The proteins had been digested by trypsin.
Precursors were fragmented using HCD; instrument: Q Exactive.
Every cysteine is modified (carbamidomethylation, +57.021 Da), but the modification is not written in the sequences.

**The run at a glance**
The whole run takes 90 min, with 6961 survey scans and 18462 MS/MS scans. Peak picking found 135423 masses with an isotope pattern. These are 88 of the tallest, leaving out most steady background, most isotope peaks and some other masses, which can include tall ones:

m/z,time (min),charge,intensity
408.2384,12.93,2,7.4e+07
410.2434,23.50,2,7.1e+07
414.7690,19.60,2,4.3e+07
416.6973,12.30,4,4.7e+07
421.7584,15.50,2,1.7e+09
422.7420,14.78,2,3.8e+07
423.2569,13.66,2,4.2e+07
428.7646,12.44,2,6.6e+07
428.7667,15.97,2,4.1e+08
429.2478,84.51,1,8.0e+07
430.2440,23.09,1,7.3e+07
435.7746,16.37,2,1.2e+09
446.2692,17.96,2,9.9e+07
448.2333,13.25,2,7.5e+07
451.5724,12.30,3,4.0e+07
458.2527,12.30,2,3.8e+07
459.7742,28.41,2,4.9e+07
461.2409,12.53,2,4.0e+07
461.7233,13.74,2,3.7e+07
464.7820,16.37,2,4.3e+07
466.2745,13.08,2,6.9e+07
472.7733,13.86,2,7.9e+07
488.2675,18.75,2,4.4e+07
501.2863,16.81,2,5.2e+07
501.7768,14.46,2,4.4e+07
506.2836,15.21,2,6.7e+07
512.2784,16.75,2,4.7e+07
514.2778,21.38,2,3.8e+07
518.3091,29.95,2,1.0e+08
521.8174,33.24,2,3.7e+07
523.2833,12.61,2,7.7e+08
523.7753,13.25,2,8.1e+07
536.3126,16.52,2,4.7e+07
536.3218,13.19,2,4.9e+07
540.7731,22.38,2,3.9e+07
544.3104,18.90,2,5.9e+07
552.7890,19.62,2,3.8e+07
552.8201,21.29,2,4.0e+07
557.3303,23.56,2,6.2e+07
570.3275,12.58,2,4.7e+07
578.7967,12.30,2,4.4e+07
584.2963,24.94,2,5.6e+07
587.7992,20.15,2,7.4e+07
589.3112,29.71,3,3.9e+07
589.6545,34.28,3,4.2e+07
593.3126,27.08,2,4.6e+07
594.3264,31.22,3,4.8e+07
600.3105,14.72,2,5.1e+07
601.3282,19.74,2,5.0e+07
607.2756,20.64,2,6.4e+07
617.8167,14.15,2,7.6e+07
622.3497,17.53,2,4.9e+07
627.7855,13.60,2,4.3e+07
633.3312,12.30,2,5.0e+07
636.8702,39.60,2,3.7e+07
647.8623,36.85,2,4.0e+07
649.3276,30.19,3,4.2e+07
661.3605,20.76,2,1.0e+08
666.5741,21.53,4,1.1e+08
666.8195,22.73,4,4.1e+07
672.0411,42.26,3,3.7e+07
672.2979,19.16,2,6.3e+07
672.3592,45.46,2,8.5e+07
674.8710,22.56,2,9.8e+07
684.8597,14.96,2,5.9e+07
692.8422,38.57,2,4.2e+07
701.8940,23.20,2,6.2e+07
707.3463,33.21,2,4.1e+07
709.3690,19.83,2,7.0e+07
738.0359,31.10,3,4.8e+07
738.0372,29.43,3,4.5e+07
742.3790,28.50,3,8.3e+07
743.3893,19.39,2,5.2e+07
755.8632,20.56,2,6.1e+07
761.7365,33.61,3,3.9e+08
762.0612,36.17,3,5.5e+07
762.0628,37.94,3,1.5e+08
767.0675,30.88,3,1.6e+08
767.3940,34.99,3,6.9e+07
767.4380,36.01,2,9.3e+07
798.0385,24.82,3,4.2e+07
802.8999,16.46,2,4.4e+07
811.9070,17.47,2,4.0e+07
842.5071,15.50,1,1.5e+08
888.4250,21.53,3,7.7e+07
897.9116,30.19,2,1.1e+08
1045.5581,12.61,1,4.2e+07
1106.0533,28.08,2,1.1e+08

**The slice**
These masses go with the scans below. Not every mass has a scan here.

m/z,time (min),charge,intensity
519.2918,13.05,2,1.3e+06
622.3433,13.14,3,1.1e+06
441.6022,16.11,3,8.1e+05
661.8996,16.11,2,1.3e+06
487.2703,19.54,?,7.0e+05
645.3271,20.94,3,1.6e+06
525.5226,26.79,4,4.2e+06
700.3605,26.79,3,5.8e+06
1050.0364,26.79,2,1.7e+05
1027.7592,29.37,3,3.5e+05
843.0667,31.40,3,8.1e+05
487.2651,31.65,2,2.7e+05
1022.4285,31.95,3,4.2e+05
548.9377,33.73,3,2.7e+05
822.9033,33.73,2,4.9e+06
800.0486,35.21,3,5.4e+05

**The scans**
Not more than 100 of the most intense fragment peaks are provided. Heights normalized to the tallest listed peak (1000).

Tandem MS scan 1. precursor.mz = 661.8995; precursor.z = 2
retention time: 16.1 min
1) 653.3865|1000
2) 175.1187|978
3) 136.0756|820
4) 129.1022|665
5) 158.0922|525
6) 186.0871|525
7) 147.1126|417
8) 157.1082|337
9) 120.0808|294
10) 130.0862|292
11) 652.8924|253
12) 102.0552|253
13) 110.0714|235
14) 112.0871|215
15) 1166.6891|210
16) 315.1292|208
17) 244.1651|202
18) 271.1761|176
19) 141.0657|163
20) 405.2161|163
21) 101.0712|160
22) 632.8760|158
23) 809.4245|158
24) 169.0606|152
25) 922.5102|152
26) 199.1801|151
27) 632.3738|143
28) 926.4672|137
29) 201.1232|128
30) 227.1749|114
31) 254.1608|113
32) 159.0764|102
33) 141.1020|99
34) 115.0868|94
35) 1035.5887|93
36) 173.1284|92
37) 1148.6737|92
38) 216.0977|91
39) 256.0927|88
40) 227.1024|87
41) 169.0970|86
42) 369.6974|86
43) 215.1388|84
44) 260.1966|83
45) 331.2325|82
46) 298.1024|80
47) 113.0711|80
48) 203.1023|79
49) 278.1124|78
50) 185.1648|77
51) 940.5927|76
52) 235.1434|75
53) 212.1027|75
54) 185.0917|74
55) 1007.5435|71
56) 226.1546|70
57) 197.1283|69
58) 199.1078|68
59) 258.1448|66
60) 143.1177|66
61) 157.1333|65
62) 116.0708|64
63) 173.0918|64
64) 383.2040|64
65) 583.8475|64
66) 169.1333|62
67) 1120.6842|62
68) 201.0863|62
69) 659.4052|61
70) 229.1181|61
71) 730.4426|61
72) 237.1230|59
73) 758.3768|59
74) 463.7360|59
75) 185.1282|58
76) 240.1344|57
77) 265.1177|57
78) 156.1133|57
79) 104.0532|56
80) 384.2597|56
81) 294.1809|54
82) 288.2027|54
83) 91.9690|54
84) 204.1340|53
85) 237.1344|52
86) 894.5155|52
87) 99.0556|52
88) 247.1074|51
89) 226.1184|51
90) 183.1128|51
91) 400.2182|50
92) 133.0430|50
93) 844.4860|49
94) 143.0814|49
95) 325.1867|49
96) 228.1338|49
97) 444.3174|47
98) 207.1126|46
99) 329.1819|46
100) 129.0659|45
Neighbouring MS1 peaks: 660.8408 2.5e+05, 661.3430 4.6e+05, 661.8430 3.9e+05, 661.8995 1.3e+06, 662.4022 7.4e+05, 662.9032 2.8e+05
Fragment assignments:
m/z 101.0712: imm Q
m/z 102.0552: imm E
m/z 112.0871: imm R-NH3
m/z 157.1082: y1-H2O+
m/z 158.0922: y1-NH3+
m/z 175.1187: y1+
m/z 237.1344: b2-NH3+
m/z 254.1608: b2+
m/z 271.1761: y2-NH3+
m/z 288.2027: y2+
m/z 369.6974: b6++
m/z 383.2040: b3+
m/z 384.2597: y3-NH3+
m/z 405.2161: b7++
m/z 583.8475: y10++
m/z 652.8924: prec-H2O++
m/z 653.3865: prec-NH3++
m/z 809.4245: b7+
m/z 894.5155: a8+
m/z 922.5102: b8+
m/z 940.5927: y8+
m/z 1035.5887: b9+
m/z 1120.6842: a10+
m/z 1148.6737: b10+
m/z 1166.6891: y10+
Putative peptide: RPEVQQAIILR
Reliability: very high

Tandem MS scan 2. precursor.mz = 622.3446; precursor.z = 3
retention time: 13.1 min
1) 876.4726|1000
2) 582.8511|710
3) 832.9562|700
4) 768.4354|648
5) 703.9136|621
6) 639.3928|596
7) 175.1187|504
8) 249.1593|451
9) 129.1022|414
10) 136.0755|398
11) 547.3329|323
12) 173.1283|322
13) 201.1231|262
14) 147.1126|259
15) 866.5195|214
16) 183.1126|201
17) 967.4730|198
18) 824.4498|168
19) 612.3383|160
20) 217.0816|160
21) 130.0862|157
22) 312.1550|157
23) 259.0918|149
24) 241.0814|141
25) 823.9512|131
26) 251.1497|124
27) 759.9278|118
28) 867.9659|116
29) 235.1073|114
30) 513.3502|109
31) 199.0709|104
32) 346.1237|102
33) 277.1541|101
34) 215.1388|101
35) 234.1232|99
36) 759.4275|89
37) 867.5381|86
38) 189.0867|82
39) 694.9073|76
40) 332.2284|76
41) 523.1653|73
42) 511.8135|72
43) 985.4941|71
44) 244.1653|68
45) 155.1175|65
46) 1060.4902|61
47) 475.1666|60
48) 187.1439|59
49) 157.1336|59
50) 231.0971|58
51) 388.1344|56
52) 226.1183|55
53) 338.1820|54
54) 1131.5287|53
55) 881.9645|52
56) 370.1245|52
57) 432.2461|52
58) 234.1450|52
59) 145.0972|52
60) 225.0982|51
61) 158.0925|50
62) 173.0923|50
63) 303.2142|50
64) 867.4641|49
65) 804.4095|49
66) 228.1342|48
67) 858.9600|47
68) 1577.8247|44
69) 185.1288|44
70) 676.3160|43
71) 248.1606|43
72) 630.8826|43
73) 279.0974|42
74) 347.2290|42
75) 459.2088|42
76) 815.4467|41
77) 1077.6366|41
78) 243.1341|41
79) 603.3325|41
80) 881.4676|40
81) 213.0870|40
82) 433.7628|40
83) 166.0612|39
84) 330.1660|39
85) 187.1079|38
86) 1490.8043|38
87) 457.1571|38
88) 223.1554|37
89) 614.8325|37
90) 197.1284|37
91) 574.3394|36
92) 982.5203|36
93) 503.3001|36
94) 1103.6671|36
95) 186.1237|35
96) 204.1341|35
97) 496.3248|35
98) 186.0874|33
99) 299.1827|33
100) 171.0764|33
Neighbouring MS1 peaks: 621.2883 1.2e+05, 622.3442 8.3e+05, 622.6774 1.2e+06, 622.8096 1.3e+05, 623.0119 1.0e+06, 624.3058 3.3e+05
Fragment assignments:
m/z 157.1336: int. LA-CO
m/z 158.0925: y1-NH3+
m/z 173.1283: a2+
m/z 175.1187: y1+
m/z 183.1126: b2-H2O+
m/z 185.1288: int. LA
m/z 189.0867: int. SE-CO
m/z 199.0709: int. SE-H2O
m/z 201.1231: b2+
m/z 215.1388: int. EL-CO
m/z 217.0816: int. SE
m/z 226.1183: int. PQ
m/z 231.0971: int. EE-CO
m/z 241.0814: int. EE-H2O
m/z 243.1341: int. EL
m/z 259.0918: int. EE
m/z 299.1827: int. AAR
m/z 303.2142: y2+
m/z 312.1550: b3-H2O+
m/z 330.1660: b3+
m/z 346.1237: int. SEE
m/z 370.1245: int. EEE-H2O
m/z 388.1344: int. EEE
m/z 433.7628: y7++
m/z 459.2088: b4+
m/z 475.1666: int. SEEE
m/z 496.3248: y4-NH3+
m/z 503.3001: y8-NH3++
m/z 511.8135: y8++
m/z 513.3502: y4+
m/z 547.3329: y9++
m/z 574.3394: y10-NH3++
m/z 582.8511: y10++
m/z 630.8826: y11-NH3++
m/z 639.3928: y11++
m/z 694.9073: y12-H2O++
m/z 703.9136: y12++
m/z 759.4275: y13-H2O++
m/z 759.9278: y13-NH3++
m/z 768.4354: y13++
m/z 823.9512: y14-H2O++
m/z 824.4498: y14-NH3++
m/z 832.9562: y14++
m/z 866.5195: y7+
m/z 867.4641: y15-H2O++
m/z 867.9659: y15-NH3++
m/z 876.4726: y15++
Putative peptide: LSEEELAARPQQPLKR
Reliability: very high

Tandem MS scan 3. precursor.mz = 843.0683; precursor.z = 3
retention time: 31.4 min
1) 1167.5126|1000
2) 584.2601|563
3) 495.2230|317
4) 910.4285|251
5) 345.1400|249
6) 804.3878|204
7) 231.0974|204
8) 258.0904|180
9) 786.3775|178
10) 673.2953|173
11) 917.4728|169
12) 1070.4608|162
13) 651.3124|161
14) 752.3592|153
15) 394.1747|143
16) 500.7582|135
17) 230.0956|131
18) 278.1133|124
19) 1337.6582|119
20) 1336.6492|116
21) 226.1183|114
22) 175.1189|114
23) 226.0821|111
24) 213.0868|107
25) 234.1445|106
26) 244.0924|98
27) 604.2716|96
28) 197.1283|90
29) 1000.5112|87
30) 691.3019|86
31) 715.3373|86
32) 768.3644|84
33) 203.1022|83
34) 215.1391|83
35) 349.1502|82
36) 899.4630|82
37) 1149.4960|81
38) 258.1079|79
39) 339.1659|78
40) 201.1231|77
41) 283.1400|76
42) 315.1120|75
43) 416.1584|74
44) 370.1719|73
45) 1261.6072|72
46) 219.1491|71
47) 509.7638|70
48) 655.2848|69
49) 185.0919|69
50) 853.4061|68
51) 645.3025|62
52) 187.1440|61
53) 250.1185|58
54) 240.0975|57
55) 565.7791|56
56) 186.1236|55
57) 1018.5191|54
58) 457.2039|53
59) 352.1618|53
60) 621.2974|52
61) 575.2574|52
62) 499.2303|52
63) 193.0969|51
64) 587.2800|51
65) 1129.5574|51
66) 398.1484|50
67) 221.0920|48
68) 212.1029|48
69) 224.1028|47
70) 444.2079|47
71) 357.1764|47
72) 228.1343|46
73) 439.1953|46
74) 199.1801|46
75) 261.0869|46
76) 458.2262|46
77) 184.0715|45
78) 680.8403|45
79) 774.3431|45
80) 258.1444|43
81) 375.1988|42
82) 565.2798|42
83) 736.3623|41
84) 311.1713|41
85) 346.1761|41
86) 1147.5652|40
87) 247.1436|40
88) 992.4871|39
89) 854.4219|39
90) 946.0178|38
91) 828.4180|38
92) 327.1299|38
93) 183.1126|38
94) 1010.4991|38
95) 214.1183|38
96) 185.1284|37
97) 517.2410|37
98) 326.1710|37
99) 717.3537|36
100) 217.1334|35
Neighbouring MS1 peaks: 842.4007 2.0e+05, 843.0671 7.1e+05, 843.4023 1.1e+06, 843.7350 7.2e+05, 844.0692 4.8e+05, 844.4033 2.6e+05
Fragment assignments:
m/z 183.1126: int. SI-H2O
m/z 185.0919: b2+
m/z 186.1236: int. NV-CO
m/z 187.1440: int. IT-CO
m/z 197.1283: int. VP
m/z 201.1231: int. SI
m/z 203.1022: int. TT
m/z 213.0868: int. TE-H2O
m/z 214.1183: int. NV
m/z 215.1391: int. IT
m/z 226.0821: int. EN-H2O
m/z 226.1183: int. PQ
m/z 230.0956: int. PC-CO
m/z 231.0974: int. TE
m/z 234.1445: y2+
m/z 244.0924: int. EN
m/z 258.0904: int. PC
m/z 258.1444: int. TGV
m/z 283.1400: int. PQG
m/z 311.1713: int. NVP
m/z 315.1120: int. PCG
m/z 327.1299: int. TEN-H2O
m/z 345.1400: int. TEN
m/z 352.1618: b4-H2O+
m/z 370.1719: b4+
m/z 394.1747: y3+
m/z 416.1584: int. PCGT
m/z 439.1953: b5-H2O+
m/z 444.2079: int. TENV
m/z 457.2039: b5+
m/z 458.2262: int. ITEN
m/z 495.2230: y4+
m/z 517.2410: int. PQGSF
m/z 575.2574: y11-H2O++
m/z 584.2601: y11++
m/z 604.2716: b6+
m/z 651.3124: y6+
m/z 673.2953: b7-H2O+
m/z 691.3019: b7+
m/z 752.3592: y7+
m/z 786.3775: b8-H2O+
m/z 804.3878: b8+
m/z 853.4061: y8+
m/z 899.4630: b9-H2O+
m/z 910.4285: y9+
m/z 917.4728: b9+
m/z 1000.5112: b10-H2O+
m/z 1018.5191: b10+
m/z 1070.4608: y10+
m/z 1129.5574: b11-H2O+
m/z 1147.5652: b11+
m/z 1149.4960: y11-H2O+
m/z 1167.5126: y11+
m/z 1261.6072: b12+
Putative peptide: SPQGSFSIITENVPCGTTGVTCSK
Reliability: very high

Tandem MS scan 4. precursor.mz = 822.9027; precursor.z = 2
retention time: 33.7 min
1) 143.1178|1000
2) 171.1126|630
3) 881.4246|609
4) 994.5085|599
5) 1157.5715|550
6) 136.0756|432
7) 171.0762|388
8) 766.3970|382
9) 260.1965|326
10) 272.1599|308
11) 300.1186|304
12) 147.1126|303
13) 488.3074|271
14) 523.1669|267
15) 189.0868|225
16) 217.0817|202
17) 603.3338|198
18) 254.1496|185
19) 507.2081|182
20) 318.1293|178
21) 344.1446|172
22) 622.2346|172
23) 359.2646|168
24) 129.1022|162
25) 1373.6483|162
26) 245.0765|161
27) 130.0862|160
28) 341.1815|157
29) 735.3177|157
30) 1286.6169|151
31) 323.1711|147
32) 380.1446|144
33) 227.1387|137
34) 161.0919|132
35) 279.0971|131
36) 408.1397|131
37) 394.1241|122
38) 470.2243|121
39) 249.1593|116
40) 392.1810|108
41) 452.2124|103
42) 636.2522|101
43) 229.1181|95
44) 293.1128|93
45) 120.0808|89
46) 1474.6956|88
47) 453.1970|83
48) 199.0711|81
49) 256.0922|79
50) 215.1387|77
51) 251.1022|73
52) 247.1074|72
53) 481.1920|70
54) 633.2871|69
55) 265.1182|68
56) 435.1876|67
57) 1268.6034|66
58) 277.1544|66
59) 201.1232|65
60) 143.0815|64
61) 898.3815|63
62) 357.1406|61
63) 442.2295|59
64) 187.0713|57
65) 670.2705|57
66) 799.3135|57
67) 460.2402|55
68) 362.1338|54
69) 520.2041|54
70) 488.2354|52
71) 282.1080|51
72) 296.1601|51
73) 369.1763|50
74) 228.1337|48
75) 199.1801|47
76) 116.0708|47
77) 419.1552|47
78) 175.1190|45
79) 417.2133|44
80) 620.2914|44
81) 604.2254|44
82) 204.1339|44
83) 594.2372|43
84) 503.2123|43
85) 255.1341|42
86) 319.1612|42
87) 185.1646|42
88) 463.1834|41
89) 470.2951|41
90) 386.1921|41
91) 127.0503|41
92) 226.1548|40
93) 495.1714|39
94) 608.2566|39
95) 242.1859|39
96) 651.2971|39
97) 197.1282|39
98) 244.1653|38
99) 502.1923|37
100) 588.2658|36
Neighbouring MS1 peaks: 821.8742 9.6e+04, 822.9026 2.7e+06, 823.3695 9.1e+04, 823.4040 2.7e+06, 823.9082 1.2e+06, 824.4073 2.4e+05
Fragment assignments:
m/z 129.1022: y1-H2O+
m/z 130.0862: y1-NH3+
m/z 136.0756: imm Y
m/z 143.1178: a2+
m/z 147.1126: y1+
m/z 161.0919: int. TS-CO
m/z 171.0762: int. TS-H2O
m/z 171.1126: b2+
m/z 189.0868: int. TS
m/z 197.1282: int. IT-H2O
m/z 199.0711: int. SE-H2O
m/z 201.1232: int. LD-CO
m/z 215.1387: int. IT
m/z 217.0817: int. SE
m/z 229.1181: int. LD
m/z 242.1859: y2-H2O+
m/z 244.1653: a3+
m/z 245.0765: int. DE
m/z 249.1593: int. YL-CO
m/z 251.1022: int. DY-CO
m/z 254.1496: b3-H2O+
m/z 260.1965: y2+
m/z 265.1182: int. EY-CO
m/z 272.1599: b3+
m/z 277.1544: int. YL
m/z 279.0971: int. DY
m/z 293.1128: int. EY
m/z 300.1186: int. TSE-H2O
m/z 318.1293: int. TSE
m/z 341.1815: b4-H2O+
m/z 344.1446: int. DEV
m/z 359.2646: y3+
m/z 362.1338: int. SEY-H2O
m/z 380.1446: int. SEY
m/z 392.1810: int. YLD
m/z 394.1241: int. DYD
m/z 408.1397: int. YDE
m/z 460.2402: a5+
m/z 470.2243: b5-H2O+
m/z 470.2951: y4-H2O+
m/z 481.1920: int. TSEY
m/z 488.2354: b5+
m/z 488.3074: y4+
m/z 507.2081: int. LDYD
m/z 523.1669: int. DYDE
m/z 603.3338: y5+
m/z 633.2871: b6-H2O+
m/z 651.2971: b6+
m/z 766.3970: y6+
m/z 881.4246: y7+
m/z 994.5085: y8+
m/z 1157.5715: y9+
m/z 1268.6034: y10-H2O+
m/z 1286.6169: y10+
m/z 1373.6483: y11+
m/z 1474.6956: y12+
Putative peptide: GITSEYLDYDEVIK
Reliability: very high

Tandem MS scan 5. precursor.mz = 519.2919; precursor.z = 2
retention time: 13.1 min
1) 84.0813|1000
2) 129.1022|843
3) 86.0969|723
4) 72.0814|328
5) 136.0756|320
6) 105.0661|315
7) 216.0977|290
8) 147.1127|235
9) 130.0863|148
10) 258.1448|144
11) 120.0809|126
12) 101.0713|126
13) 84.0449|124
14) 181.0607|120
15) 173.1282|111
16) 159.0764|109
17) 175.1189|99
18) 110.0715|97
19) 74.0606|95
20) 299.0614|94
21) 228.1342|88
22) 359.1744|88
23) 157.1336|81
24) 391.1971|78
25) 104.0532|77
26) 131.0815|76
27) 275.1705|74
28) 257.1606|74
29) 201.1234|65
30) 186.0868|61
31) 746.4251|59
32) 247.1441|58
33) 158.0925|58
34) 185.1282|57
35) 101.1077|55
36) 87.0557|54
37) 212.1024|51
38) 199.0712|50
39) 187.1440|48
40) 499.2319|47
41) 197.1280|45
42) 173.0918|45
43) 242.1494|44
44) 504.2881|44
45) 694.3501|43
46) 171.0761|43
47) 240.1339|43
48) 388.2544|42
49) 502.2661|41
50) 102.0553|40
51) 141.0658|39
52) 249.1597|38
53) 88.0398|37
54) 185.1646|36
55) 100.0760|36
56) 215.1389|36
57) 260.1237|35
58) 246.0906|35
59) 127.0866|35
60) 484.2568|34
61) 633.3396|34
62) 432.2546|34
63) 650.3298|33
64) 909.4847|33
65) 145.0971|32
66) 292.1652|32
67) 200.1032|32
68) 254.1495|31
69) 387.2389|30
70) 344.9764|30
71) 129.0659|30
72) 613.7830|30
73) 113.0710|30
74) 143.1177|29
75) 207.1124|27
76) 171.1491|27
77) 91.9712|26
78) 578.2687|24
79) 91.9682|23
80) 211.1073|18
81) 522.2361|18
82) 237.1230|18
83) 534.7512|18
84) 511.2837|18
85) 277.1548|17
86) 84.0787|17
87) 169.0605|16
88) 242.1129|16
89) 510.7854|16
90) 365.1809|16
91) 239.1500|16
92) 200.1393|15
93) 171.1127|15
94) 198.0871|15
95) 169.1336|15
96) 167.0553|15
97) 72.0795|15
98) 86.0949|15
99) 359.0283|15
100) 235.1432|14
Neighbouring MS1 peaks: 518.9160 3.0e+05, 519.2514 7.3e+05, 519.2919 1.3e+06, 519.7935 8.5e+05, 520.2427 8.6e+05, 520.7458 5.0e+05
Fragment assignments:
m/z 84.0449: imm Q-NH3
m/z 84.0813: imm K-NH3
m/z 86.0969: imm L/I
m/z 87.0557: imm N
m/z 101.0713: imm Q
m/z 101.1077: a1+
m/z 104.0532: imm M
m/z 129.1022: y1-H2O+
m/z 130.0863: y1-NH3+
m/z 136.0756: imm Y
m/z 147.1127: y1+
m/z 257.1606: y2-H2O+
m/z 258.1448: y2-NH3+
m/z 275.1705: y2+
m/z 292.1652: b2+
m/z 359.1744: int. INM
m/z 387.2389: b3-H2O+
m/z 388.2544: y3+
m/z 391.1971: int. YIN
m/z 502.2661: b4-NH3+
m/z 510.7854: prec-NH3++
m/z 511.2837: prec-NH3++ iso1
m/z 522.2361: int. YINM
m/z 633.3396: y5+
m/z 650.3298: b5+
m/z 746.4251: y6+
m/z 909.4847: y7+
Putative peptide: KYINMIQK
Reliability: high

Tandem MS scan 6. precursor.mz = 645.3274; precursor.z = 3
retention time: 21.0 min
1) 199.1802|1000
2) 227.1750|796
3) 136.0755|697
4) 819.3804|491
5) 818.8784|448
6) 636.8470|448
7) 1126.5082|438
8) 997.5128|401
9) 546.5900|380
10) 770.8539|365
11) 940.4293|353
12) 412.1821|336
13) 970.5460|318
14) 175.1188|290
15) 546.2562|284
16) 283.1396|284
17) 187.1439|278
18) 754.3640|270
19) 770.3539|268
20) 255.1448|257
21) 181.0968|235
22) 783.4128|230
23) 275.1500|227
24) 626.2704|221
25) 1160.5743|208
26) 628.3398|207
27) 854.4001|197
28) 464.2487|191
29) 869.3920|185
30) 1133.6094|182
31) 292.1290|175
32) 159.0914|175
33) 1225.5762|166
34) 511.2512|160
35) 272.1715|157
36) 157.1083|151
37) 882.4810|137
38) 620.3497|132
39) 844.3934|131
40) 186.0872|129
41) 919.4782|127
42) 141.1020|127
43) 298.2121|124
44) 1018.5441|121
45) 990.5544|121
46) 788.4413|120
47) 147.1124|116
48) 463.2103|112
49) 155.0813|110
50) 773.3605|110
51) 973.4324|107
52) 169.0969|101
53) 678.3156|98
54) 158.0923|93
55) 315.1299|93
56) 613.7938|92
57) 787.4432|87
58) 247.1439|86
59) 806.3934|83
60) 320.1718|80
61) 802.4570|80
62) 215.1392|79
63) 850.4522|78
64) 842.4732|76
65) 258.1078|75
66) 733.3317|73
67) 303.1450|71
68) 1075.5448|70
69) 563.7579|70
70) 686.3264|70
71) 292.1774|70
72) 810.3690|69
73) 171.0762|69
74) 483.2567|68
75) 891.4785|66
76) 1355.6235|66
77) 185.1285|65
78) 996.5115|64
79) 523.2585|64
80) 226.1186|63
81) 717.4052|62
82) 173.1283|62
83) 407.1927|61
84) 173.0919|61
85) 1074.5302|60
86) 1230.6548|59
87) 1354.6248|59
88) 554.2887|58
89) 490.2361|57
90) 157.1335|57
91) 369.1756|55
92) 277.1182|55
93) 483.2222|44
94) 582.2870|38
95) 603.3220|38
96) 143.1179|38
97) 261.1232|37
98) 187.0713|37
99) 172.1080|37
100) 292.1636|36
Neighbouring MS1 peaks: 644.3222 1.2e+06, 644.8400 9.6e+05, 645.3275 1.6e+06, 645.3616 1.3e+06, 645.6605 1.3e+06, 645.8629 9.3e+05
Fragment assignments:
m/z 136.0755: imm Y
m/z 157.1083: y1-H2O+
m/z 158.0923: y1-NH3+
m/z 159.0914: imm W
m/z 175.1188: y1+
m/z 199.1802: a2+
m/z 226.1186: int. APG
m/z 227.1750: b2+
m/z 283.1396: int. PGQ
m/z 298.2121: b3+
m/z 315.1299: int. GQE
m/z 369.1756: y5-NH3++
m/z 407.1927: int. DKY
m/z 412.1821: int. PGQE
m/z 463.2103: y3+
m/z 511.2512: int. PGQEV
m/z 546.2562: y13+++
m/z 546.5900: y13+++ iso1
m/z 563.7579: y8++
m/z 626.2704: y4+
m/z 733.3317: y11-NH3++
m/z 754.3640: y5+
m/z 770.3539: y12++
m/z 770.8539: y12++ iso1
m/z 810.3690: y13-NH3++
m/z 818.8784: y13++
m/z 819.3804: y13++ iso1
m/z 854.4001: y14++
m/z 869.3920: y6+
m/z 940.4293: y7+
m/z 1126.5082: y8+
m/z 1225.5762: y9+
m/z 1354.6248: y10+
m/z 1355.6235: y10+ iso1
Putative peptide: LLAPGQEVWADKYCQR
Reliability: very high
Probable second peptide in the scan: RYPAFGNLVPR, charge 2, m/z 645.36; its peaks: y2+ 272.1715, b2+ 320.1718, y7+ 802.4570, b7+ 806.3934, b8+ 919.4782, y9+ 970.5460, b9+ 1018.5441, y10+ 1133.6094

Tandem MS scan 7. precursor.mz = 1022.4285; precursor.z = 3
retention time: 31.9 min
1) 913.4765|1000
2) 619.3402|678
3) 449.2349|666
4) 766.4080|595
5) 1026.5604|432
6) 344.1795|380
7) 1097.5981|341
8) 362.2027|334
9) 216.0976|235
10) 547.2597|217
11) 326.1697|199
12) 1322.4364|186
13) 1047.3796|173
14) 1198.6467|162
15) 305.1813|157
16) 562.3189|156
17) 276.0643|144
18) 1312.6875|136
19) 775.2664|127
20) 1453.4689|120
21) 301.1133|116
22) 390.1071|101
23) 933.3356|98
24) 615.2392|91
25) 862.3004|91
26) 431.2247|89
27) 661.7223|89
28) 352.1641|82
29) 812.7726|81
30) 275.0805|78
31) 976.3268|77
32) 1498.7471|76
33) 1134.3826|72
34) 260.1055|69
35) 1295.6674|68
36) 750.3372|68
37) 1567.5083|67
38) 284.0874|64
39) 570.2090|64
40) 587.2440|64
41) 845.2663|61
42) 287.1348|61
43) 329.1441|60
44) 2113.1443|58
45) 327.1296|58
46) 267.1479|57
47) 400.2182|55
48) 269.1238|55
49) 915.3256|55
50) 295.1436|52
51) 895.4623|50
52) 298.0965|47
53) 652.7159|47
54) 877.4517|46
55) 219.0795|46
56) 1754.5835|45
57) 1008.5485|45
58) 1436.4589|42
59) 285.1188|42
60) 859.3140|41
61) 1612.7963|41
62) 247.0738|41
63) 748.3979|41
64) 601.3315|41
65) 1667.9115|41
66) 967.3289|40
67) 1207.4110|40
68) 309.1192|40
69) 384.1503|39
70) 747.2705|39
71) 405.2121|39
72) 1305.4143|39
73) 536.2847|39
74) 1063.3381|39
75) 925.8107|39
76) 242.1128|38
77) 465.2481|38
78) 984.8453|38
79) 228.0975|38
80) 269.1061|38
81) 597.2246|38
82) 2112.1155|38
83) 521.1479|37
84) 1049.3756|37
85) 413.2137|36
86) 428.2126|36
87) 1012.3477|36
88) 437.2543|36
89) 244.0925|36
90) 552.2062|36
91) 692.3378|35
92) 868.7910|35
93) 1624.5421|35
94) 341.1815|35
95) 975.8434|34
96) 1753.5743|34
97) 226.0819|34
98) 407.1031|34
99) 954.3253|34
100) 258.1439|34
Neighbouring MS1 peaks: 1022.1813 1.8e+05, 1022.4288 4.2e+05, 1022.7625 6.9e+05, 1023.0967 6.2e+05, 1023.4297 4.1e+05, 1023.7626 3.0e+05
Fragment assignments:
m/z 216.0976: int. NT
m/z 219.0795: int. SM
m/z 226.0819: int. EN-H2O
m/z 244.0925: int. EN
m/z 247.0738: int. DM
m/z 258.1439: int. GLS
m/z 260.1055: b3+
m/z 267.1479: int. FF-CO
m/z 269.1061: int. MH
m/z 269.1238: int. NTA-H2O
m/z 275.0805: int. NC
m/z 276.0643: int. CD
m/z 287.1348: int. NTA
m/z 295.1436: int. FF
m/z 298.0965: int. HC
m/z 301.1133: int. NGE
m/z 305.1813: y3+
m/z 352.1641: int. FFG
m/z 362.2027: y4+
m/z 390.1071: int. NCD
m/z 400.2182: int. NTAI
m/z 405.2121: int. FGLS
m/z 407.1031: int. CDM
m/z 431.2247: y5-H2O+
m/z 449.2349: y5+
m/z 465.2481: int. IFFG
m/z 521.1479: int. NCDM
m/z 562.3189: y6+
m/z 587.2440: a6+
m/z 597.2246: b6-H2O+
m/z 601.3315: y7-H2O+
m/z 615.2392: b6+
m/z 619.3402: y7+
m/z 652.7159: b12-H2O++
m/z 661.7223: b12++
m/z 747.2705: a7+
m/z 748.3979: y8-H2O+
m/z 766.4080: y8+
m/z 775.2664: b7+
m/z 812.7726: b15++
m/z 862.3004: b8+
m/z 895.4623: y9-H2O+
m/z 913.4765: y9+
m/z 915.3256: b9-H2O+
m/z 925.8107: b17-NH3++
m/z 933.3356: b9+
m/z 975.8434: b18-H2O++
m/z 976.3268: b18-NH3++
m/z 984.8453: b18++
m/z 1008.5485: y10-H2O+
m/z 1026.5604: y10+
m/z 1047.3796: b10+
m/z 1097.5981: y11+
m/z 1198.6467: y12+
m/z 1207.4110: b11+
m/z 1295.6674: y13-NH3+
m/z 1305.4143: b12-NH3+
m/z 1312.6875: y13+
m/z 1322.4364: b12+
m/z 1436.4589: b13-NH3+
m/z 1453.4689: b13+
m/z 1498.7471: y15+
m/z 1567.5083: b14+
m/z 1612.7963: y16+
m/z 1624.5421: b15+
m/z 1753.5743: b16+
m/z 1754.5835: b16+ iso1
Putative peptide: GMASMHCSANCDMNGENTAIFFGLSGTGK
Reliability: very high

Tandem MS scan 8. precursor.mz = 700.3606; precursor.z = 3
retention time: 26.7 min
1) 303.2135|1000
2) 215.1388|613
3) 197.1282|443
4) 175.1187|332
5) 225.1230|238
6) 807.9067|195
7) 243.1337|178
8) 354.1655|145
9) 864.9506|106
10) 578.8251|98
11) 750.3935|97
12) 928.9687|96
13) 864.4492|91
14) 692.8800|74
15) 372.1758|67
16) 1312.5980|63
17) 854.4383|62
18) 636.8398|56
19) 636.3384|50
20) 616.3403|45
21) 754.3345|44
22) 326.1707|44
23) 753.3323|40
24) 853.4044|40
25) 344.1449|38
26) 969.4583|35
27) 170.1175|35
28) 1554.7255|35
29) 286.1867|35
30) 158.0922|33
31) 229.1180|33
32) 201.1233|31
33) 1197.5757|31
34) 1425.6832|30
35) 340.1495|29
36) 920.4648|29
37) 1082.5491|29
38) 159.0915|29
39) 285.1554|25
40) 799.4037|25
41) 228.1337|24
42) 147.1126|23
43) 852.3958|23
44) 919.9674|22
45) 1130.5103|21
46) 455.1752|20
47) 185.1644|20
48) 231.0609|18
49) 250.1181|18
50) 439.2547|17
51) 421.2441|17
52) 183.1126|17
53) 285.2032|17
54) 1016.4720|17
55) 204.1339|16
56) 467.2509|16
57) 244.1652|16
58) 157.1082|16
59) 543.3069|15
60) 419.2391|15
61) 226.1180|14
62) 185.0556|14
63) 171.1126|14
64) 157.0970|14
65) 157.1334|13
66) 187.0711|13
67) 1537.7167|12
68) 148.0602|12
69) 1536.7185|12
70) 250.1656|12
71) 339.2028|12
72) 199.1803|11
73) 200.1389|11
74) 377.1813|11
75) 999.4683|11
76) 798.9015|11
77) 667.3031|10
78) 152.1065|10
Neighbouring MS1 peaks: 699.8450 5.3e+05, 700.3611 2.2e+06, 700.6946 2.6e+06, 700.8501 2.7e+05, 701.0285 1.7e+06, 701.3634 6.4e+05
Fragment assignments:
m/z 157.1082: y1-H2O+
m/z 158.0922: y1-NH3+
m/z 175.1187: y1+
m/z 187.0711: int. DA
m/z 201.1233: int. ID-CO
m/z 215.1388: a2+
m/z 225.1230: b2-H2O+
m/z 229.1180: int. ID
m/z 231.0609: int. DD
m/z 243.1337: b2+
m/z 285.2032: y2-H2O+
m/z 286.1867: y2-NH3+
m/z 303.2135: y2+
m/z 344.1449: int. IDD
m/z 354.1655: b3-H2O+
m/z 372.1758: b3+
m/z 467.2509: b4-H2O+
m/z 543.3069: y9++
m/z 578.8251: y10++
m/z 616.3403: y5+
m/z 636.3384: y11++
m/z 636.8398: y11++ iso1
m/z 692.8800: y12++
m/z 750.3935: y13++
m/z 798.9015: y14-H2O++
m/z 807.9067: y14++
m/z 864.4492: y15++
m/z 864.9506: y15++ iso1
m/z 919.9674: y16-H2O++
m/z 920.4648: y16-NH3++
m/z 928.9687: y16++
Putative peptide: ELEIDDIDAALREPTDKR
Reliability: very high

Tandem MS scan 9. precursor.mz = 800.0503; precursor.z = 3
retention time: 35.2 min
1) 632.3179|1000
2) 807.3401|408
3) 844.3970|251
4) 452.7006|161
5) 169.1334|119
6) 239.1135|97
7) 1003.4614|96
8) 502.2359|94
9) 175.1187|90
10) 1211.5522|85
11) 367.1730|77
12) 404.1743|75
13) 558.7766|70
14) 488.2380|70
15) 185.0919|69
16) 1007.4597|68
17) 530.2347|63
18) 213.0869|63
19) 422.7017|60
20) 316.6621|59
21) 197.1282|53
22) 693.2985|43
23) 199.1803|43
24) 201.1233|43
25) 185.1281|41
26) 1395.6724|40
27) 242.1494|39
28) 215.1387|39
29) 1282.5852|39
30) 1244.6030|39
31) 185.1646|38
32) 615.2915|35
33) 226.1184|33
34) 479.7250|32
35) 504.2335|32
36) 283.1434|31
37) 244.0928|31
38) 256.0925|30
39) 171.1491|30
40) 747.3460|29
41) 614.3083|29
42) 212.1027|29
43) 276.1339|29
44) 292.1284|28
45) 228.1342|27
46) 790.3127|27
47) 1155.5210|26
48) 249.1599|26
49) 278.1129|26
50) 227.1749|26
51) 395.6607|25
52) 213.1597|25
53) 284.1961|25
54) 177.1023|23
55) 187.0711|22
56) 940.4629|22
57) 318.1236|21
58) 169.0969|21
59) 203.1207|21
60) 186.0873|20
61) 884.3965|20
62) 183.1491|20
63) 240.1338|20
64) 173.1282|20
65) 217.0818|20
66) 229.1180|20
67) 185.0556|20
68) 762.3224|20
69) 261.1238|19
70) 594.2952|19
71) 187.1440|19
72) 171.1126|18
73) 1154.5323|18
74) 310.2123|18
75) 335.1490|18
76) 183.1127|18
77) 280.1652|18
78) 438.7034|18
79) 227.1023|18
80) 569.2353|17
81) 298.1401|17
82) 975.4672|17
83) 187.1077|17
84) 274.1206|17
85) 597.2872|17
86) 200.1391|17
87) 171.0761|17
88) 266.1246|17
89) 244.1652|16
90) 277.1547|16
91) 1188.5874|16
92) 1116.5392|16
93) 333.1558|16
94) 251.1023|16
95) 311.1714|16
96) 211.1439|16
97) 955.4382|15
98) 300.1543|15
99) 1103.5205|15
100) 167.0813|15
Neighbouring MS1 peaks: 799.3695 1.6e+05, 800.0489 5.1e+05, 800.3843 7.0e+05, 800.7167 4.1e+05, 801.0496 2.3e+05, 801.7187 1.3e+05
Fragment assignments:
m/z 167.0813: int. PS-H2O
m/z 169.1334: int. PV-CO
m/z 173.1282: int. SL-CO
m/z 175.1187: y1+
m/z 183.1127: int. SL-H2O
m/z 185.0919: int. PS
m/z 185.1281: int. LA
m/z 185.1646: int. VL-CO
m/z 197.1282: int. PV
m/z 201.1233: int. SL
m/z 212.1027: int. NP
m/z 213.0869: int. PD
m/z 213.1597: int. VL
m/z 239.1135: b2+
m/z 242.1494: int. LAG
m/z 261.1238: int. YP
m/z 266.1246: int. HQ
m/z 274.1206: int. LC
m/z 276.1339: int. AGF
m/z 278.1129: int. YN
m/z 284.1961: int. VLA
m/z 292.1284: int. QY
m/z 310.2123: int. PVL
m/z 311.1714: int. NPV
m/z 316.6621: y5++
m/z 318.1236: y2-NH3+
m/z 335.1490: y2+
m/z 367.1730: b3+
m/z 395.6607: b6-NH3++
m/z 404.1743: b6++
m/z 422.7017: y7++
m/z 452.7006: b7++
m/z 502.2359: b8++
m/z 504.2335: y8++
m/z 530.2347: b4+
m/z 558.7766: b9++
m/z 569.2353: int. QYYN
m/z 594.2952: b10++
m/z 614.3083: y5-H2O+
m/z 615.2915: y5-NH3+
m/z 632.3179: y5+
m/z 693.2985: b5+
m/z 747.3460: y6+
m/z 790.3127: b6-NH3+
m/z 807.3401: b6+
m/z 844.3970: y7+
m/z 975.4672: a8+
m/z 1003.4614: b8+
m/z 1007.4597: y8+
m/z 1116.5392: b9+
m/z 1154.5323: y9+
m/z 1211.5522: y10+
m/z 1244.6030: b11+
m/z 1282.5852: y11+
m/z 1395.6724: y12+
Putative peptide: THQYYNPVLAGFYPDPSLCR
Reliability: very high

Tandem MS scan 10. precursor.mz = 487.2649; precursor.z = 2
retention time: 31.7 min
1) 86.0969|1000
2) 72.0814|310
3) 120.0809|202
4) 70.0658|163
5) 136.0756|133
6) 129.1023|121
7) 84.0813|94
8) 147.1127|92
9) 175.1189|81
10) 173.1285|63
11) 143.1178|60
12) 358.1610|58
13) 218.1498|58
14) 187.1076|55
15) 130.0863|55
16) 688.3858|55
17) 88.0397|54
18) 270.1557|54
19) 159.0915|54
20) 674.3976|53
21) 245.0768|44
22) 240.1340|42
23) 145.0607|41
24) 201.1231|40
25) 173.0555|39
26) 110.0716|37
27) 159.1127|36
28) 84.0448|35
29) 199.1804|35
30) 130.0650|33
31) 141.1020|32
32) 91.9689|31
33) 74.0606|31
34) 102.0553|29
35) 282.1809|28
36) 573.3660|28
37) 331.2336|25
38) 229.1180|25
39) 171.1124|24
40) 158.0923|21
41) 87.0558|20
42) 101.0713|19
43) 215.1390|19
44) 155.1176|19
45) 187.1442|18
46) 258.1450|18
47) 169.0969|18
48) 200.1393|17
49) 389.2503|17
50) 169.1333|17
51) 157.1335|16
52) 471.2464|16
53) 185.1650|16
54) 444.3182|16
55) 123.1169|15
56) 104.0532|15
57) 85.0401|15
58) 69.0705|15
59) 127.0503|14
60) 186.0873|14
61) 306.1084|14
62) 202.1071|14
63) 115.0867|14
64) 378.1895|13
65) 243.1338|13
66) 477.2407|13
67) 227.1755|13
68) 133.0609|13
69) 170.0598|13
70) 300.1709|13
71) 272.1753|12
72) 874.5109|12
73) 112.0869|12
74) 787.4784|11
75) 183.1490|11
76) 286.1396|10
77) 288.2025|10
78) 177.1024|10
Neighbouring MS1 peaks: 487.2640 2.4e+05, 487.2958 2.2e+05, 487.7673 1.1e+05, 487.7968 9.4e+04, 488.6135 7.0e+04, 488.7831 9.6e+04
Fragment assignments:
m/z 84.0448: imm E-H2O
m/z 84.0813: imm K-NH3
m/z 86.0969: imm L/I
m/z 88.0397: a1+
m/z 102.0553: imm E
m/z 129.1023: y1-H2O+
m/z 130.0863: y1-NH3+
m/z 145.0607: a2+
m/z 147.1127: y1+
m/z 173.0555: b2+
m/z 200.1393: y2-H2O+
m/z 201.1231: y2-NH3+
m/z 218.1498: y2+
m/z 258.1450: a3+
m/z 286.1396: b3+
m/z 331.2336: y3+
m/z 358.1610: int. LDE
m/z 444.3182: y4+
m/z 471.2464: int. LDEL
m/z 573.3660: y5+
m/z 688.3858: y6+
Putative peptide: DGLDELLAK
Reliability: very high

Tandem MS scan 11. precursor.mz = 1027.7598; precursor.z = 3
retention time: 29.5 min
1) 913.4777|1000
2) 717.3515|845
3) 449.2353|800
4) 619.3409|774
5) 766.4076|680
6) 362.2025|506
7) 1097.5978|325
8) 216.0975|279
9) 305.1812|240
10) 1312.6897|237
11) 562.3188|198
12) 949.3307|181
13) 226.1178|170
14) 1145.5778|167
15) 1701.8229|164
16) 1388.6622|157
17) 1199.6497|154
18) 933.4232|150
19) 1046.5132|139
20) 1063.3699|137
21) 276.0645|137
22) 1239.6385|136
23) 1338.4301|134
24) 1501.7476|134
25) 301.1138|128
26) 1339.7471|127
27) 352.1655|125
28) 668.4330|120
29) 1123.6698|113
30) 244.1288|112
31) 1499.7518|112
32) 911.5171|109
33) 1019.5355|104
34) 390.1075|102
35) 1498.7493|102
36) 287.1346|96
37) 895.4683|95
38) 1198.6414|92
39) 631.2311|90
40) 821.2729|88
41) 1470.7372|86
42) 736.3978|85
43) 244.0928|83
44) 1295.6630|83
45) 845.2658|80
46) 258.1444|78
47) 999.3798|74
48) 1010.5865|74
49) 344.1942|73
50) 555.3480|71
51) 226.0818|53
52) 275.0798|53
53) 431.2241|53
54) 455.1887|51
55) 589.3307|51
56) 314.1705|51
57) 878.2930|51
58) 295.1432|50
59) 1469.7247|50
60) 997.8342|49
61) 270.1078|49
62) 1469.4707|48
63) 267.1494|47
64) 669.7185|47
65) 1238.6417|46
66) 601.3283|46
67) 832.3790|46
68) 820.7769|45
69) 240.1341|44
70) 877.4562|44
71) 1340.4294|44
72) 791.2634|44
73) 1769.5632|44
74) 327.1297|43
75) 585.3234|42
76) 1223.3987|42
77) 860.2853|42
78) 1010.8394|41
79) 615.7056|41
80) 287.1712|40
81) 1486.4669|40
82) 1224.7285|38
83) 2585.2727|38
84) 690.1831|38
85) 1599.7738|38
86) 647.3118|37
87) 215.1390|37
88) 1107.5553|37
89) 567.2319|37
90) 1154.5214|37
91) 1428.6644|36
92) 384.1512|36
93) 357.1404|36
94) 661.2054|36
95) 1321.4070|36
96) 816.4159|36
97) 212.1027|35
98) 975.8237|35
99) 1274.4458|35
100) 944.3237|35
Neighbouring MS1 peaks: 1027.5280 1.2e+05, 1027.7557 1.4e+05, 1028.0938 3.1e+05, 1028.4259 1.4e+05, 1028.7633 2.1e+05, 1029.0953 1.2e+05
Relative to scan 7, this peptide measures about 15.99 Da heavier. Recurring here: scan 7's y6+, y7+, y8+, y9+, y11+, y12+, y13+ and y15+. Shifted by that mass: scan 7's b6+ to 631.2311, b7+ to 791.2634, b8+ to 878.2930, b9+ to 949.3307, b10+ to 1063.3699.
Fragment assignments:
m/z 216.0975: int. NT
m/z 226.0818: int. EN-H2O
m/z 240.1341: int. GLS-H2O
m/z 244.0928: int. EN
m/z 258.1444: int. GLS
m/z 267.1494: int. FF-CO
m/z 275.0798: int. NC
m/z 276.0645: int. CD
m/z 287.1346: int. NTA
m/z 287.1712: y3-H2O+
m/z 295.1432: int. FF
m/z 301.1138: int. NGE
m/z 305.1812: y3+
m/z 344.1942: y4-H2O+
m/z 352.1655: int. FFG
m/z 362.2025: y4+
m/z 390.1075: int. NCD
m/z 431.2241: y5-H2O+
m/z 449.2353: y5+
m/z 562.3188: y6+
m/z 567.2319: b6-CH4SO+
m/z 601.3283: y7-H2O+
m/z 619.3409: y7+
m/z 631.2311: b6+
m/z 661.2054: b12-NH3++
m/z 669.7185: b12++
m/z 766.4076: y8+
m/z 791.2634: b7+
m/z 820.7769: b15++
m/z 821.2729: b15++ iso1
m/z 860.2853: b8-H2O+
m/z 878.2930: b8+
m/z 895.4683: y9-H2O+
m/z 913.4777: y9+
m/z 949.3307: b9+
m/z 999.3798: b10-CH4SO+
m/z 1063.3699: b10+
m/z 1097.5978: y11+
m/z 1198.6414: y12+
m/z 1223.3987: b11+
m/z 1295.6630: y13-NH3+
m/z 1312.6897: y13+
m/z 1321.4070: b12-NH3+
m/z 1338.4301: b12+
m/z 1469.4707: b13+
m/z 1498.7493: y15+
m/z 1499.7518: y15+ iso1
m/z 1769.5632: b16+
Putative peptide: GMASM(+15.99)HCSANCDMNGENTAIFFGLSGTGK
Reliability: moderate
Alternatives: GM(+15.99)ASMHCSANCDMNGENTAIFFGLSGTGK, very low
Positional isomers that this scan does not fully resolve.

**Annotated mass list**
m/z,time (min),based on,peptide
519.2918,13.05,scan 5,KYINMIQK
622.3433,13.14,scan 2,LSEEELAARPQQPLKR
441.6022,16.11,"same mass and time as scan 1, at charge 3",RPEVQQAIILR
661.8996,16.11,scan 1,RPEVQQAIILR
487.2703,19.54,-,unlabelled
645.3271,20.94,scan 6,LLAPGQEVWADKYCQR
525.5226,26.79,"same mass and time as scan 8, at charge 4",ELEIDDIDAALREPTDKR
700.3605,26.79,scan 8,ELEIDDIDAALREPTDKR
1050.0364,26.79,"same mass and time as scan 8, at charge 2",ELEIDDIDAALREPTDKR
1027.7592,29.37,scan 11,GMASM(+15.99)HCSANCDMNGENTAIFFGLSGTGK (site uncertain)
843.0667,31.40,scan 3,SPQGSFSIITENVPCGTTGVTCSK
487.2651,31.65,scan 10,DGLDELLAK
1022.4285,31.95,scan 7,GMASMHCSANCDMNGENTAIFFGLSGTGK
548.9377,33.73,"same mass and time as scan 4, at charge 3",GITSEYLDYDEVIK
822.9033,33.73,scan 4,GITSEYLDYDEVIK
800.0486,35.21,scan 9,THQYYNPVLAGFYPDPSLCR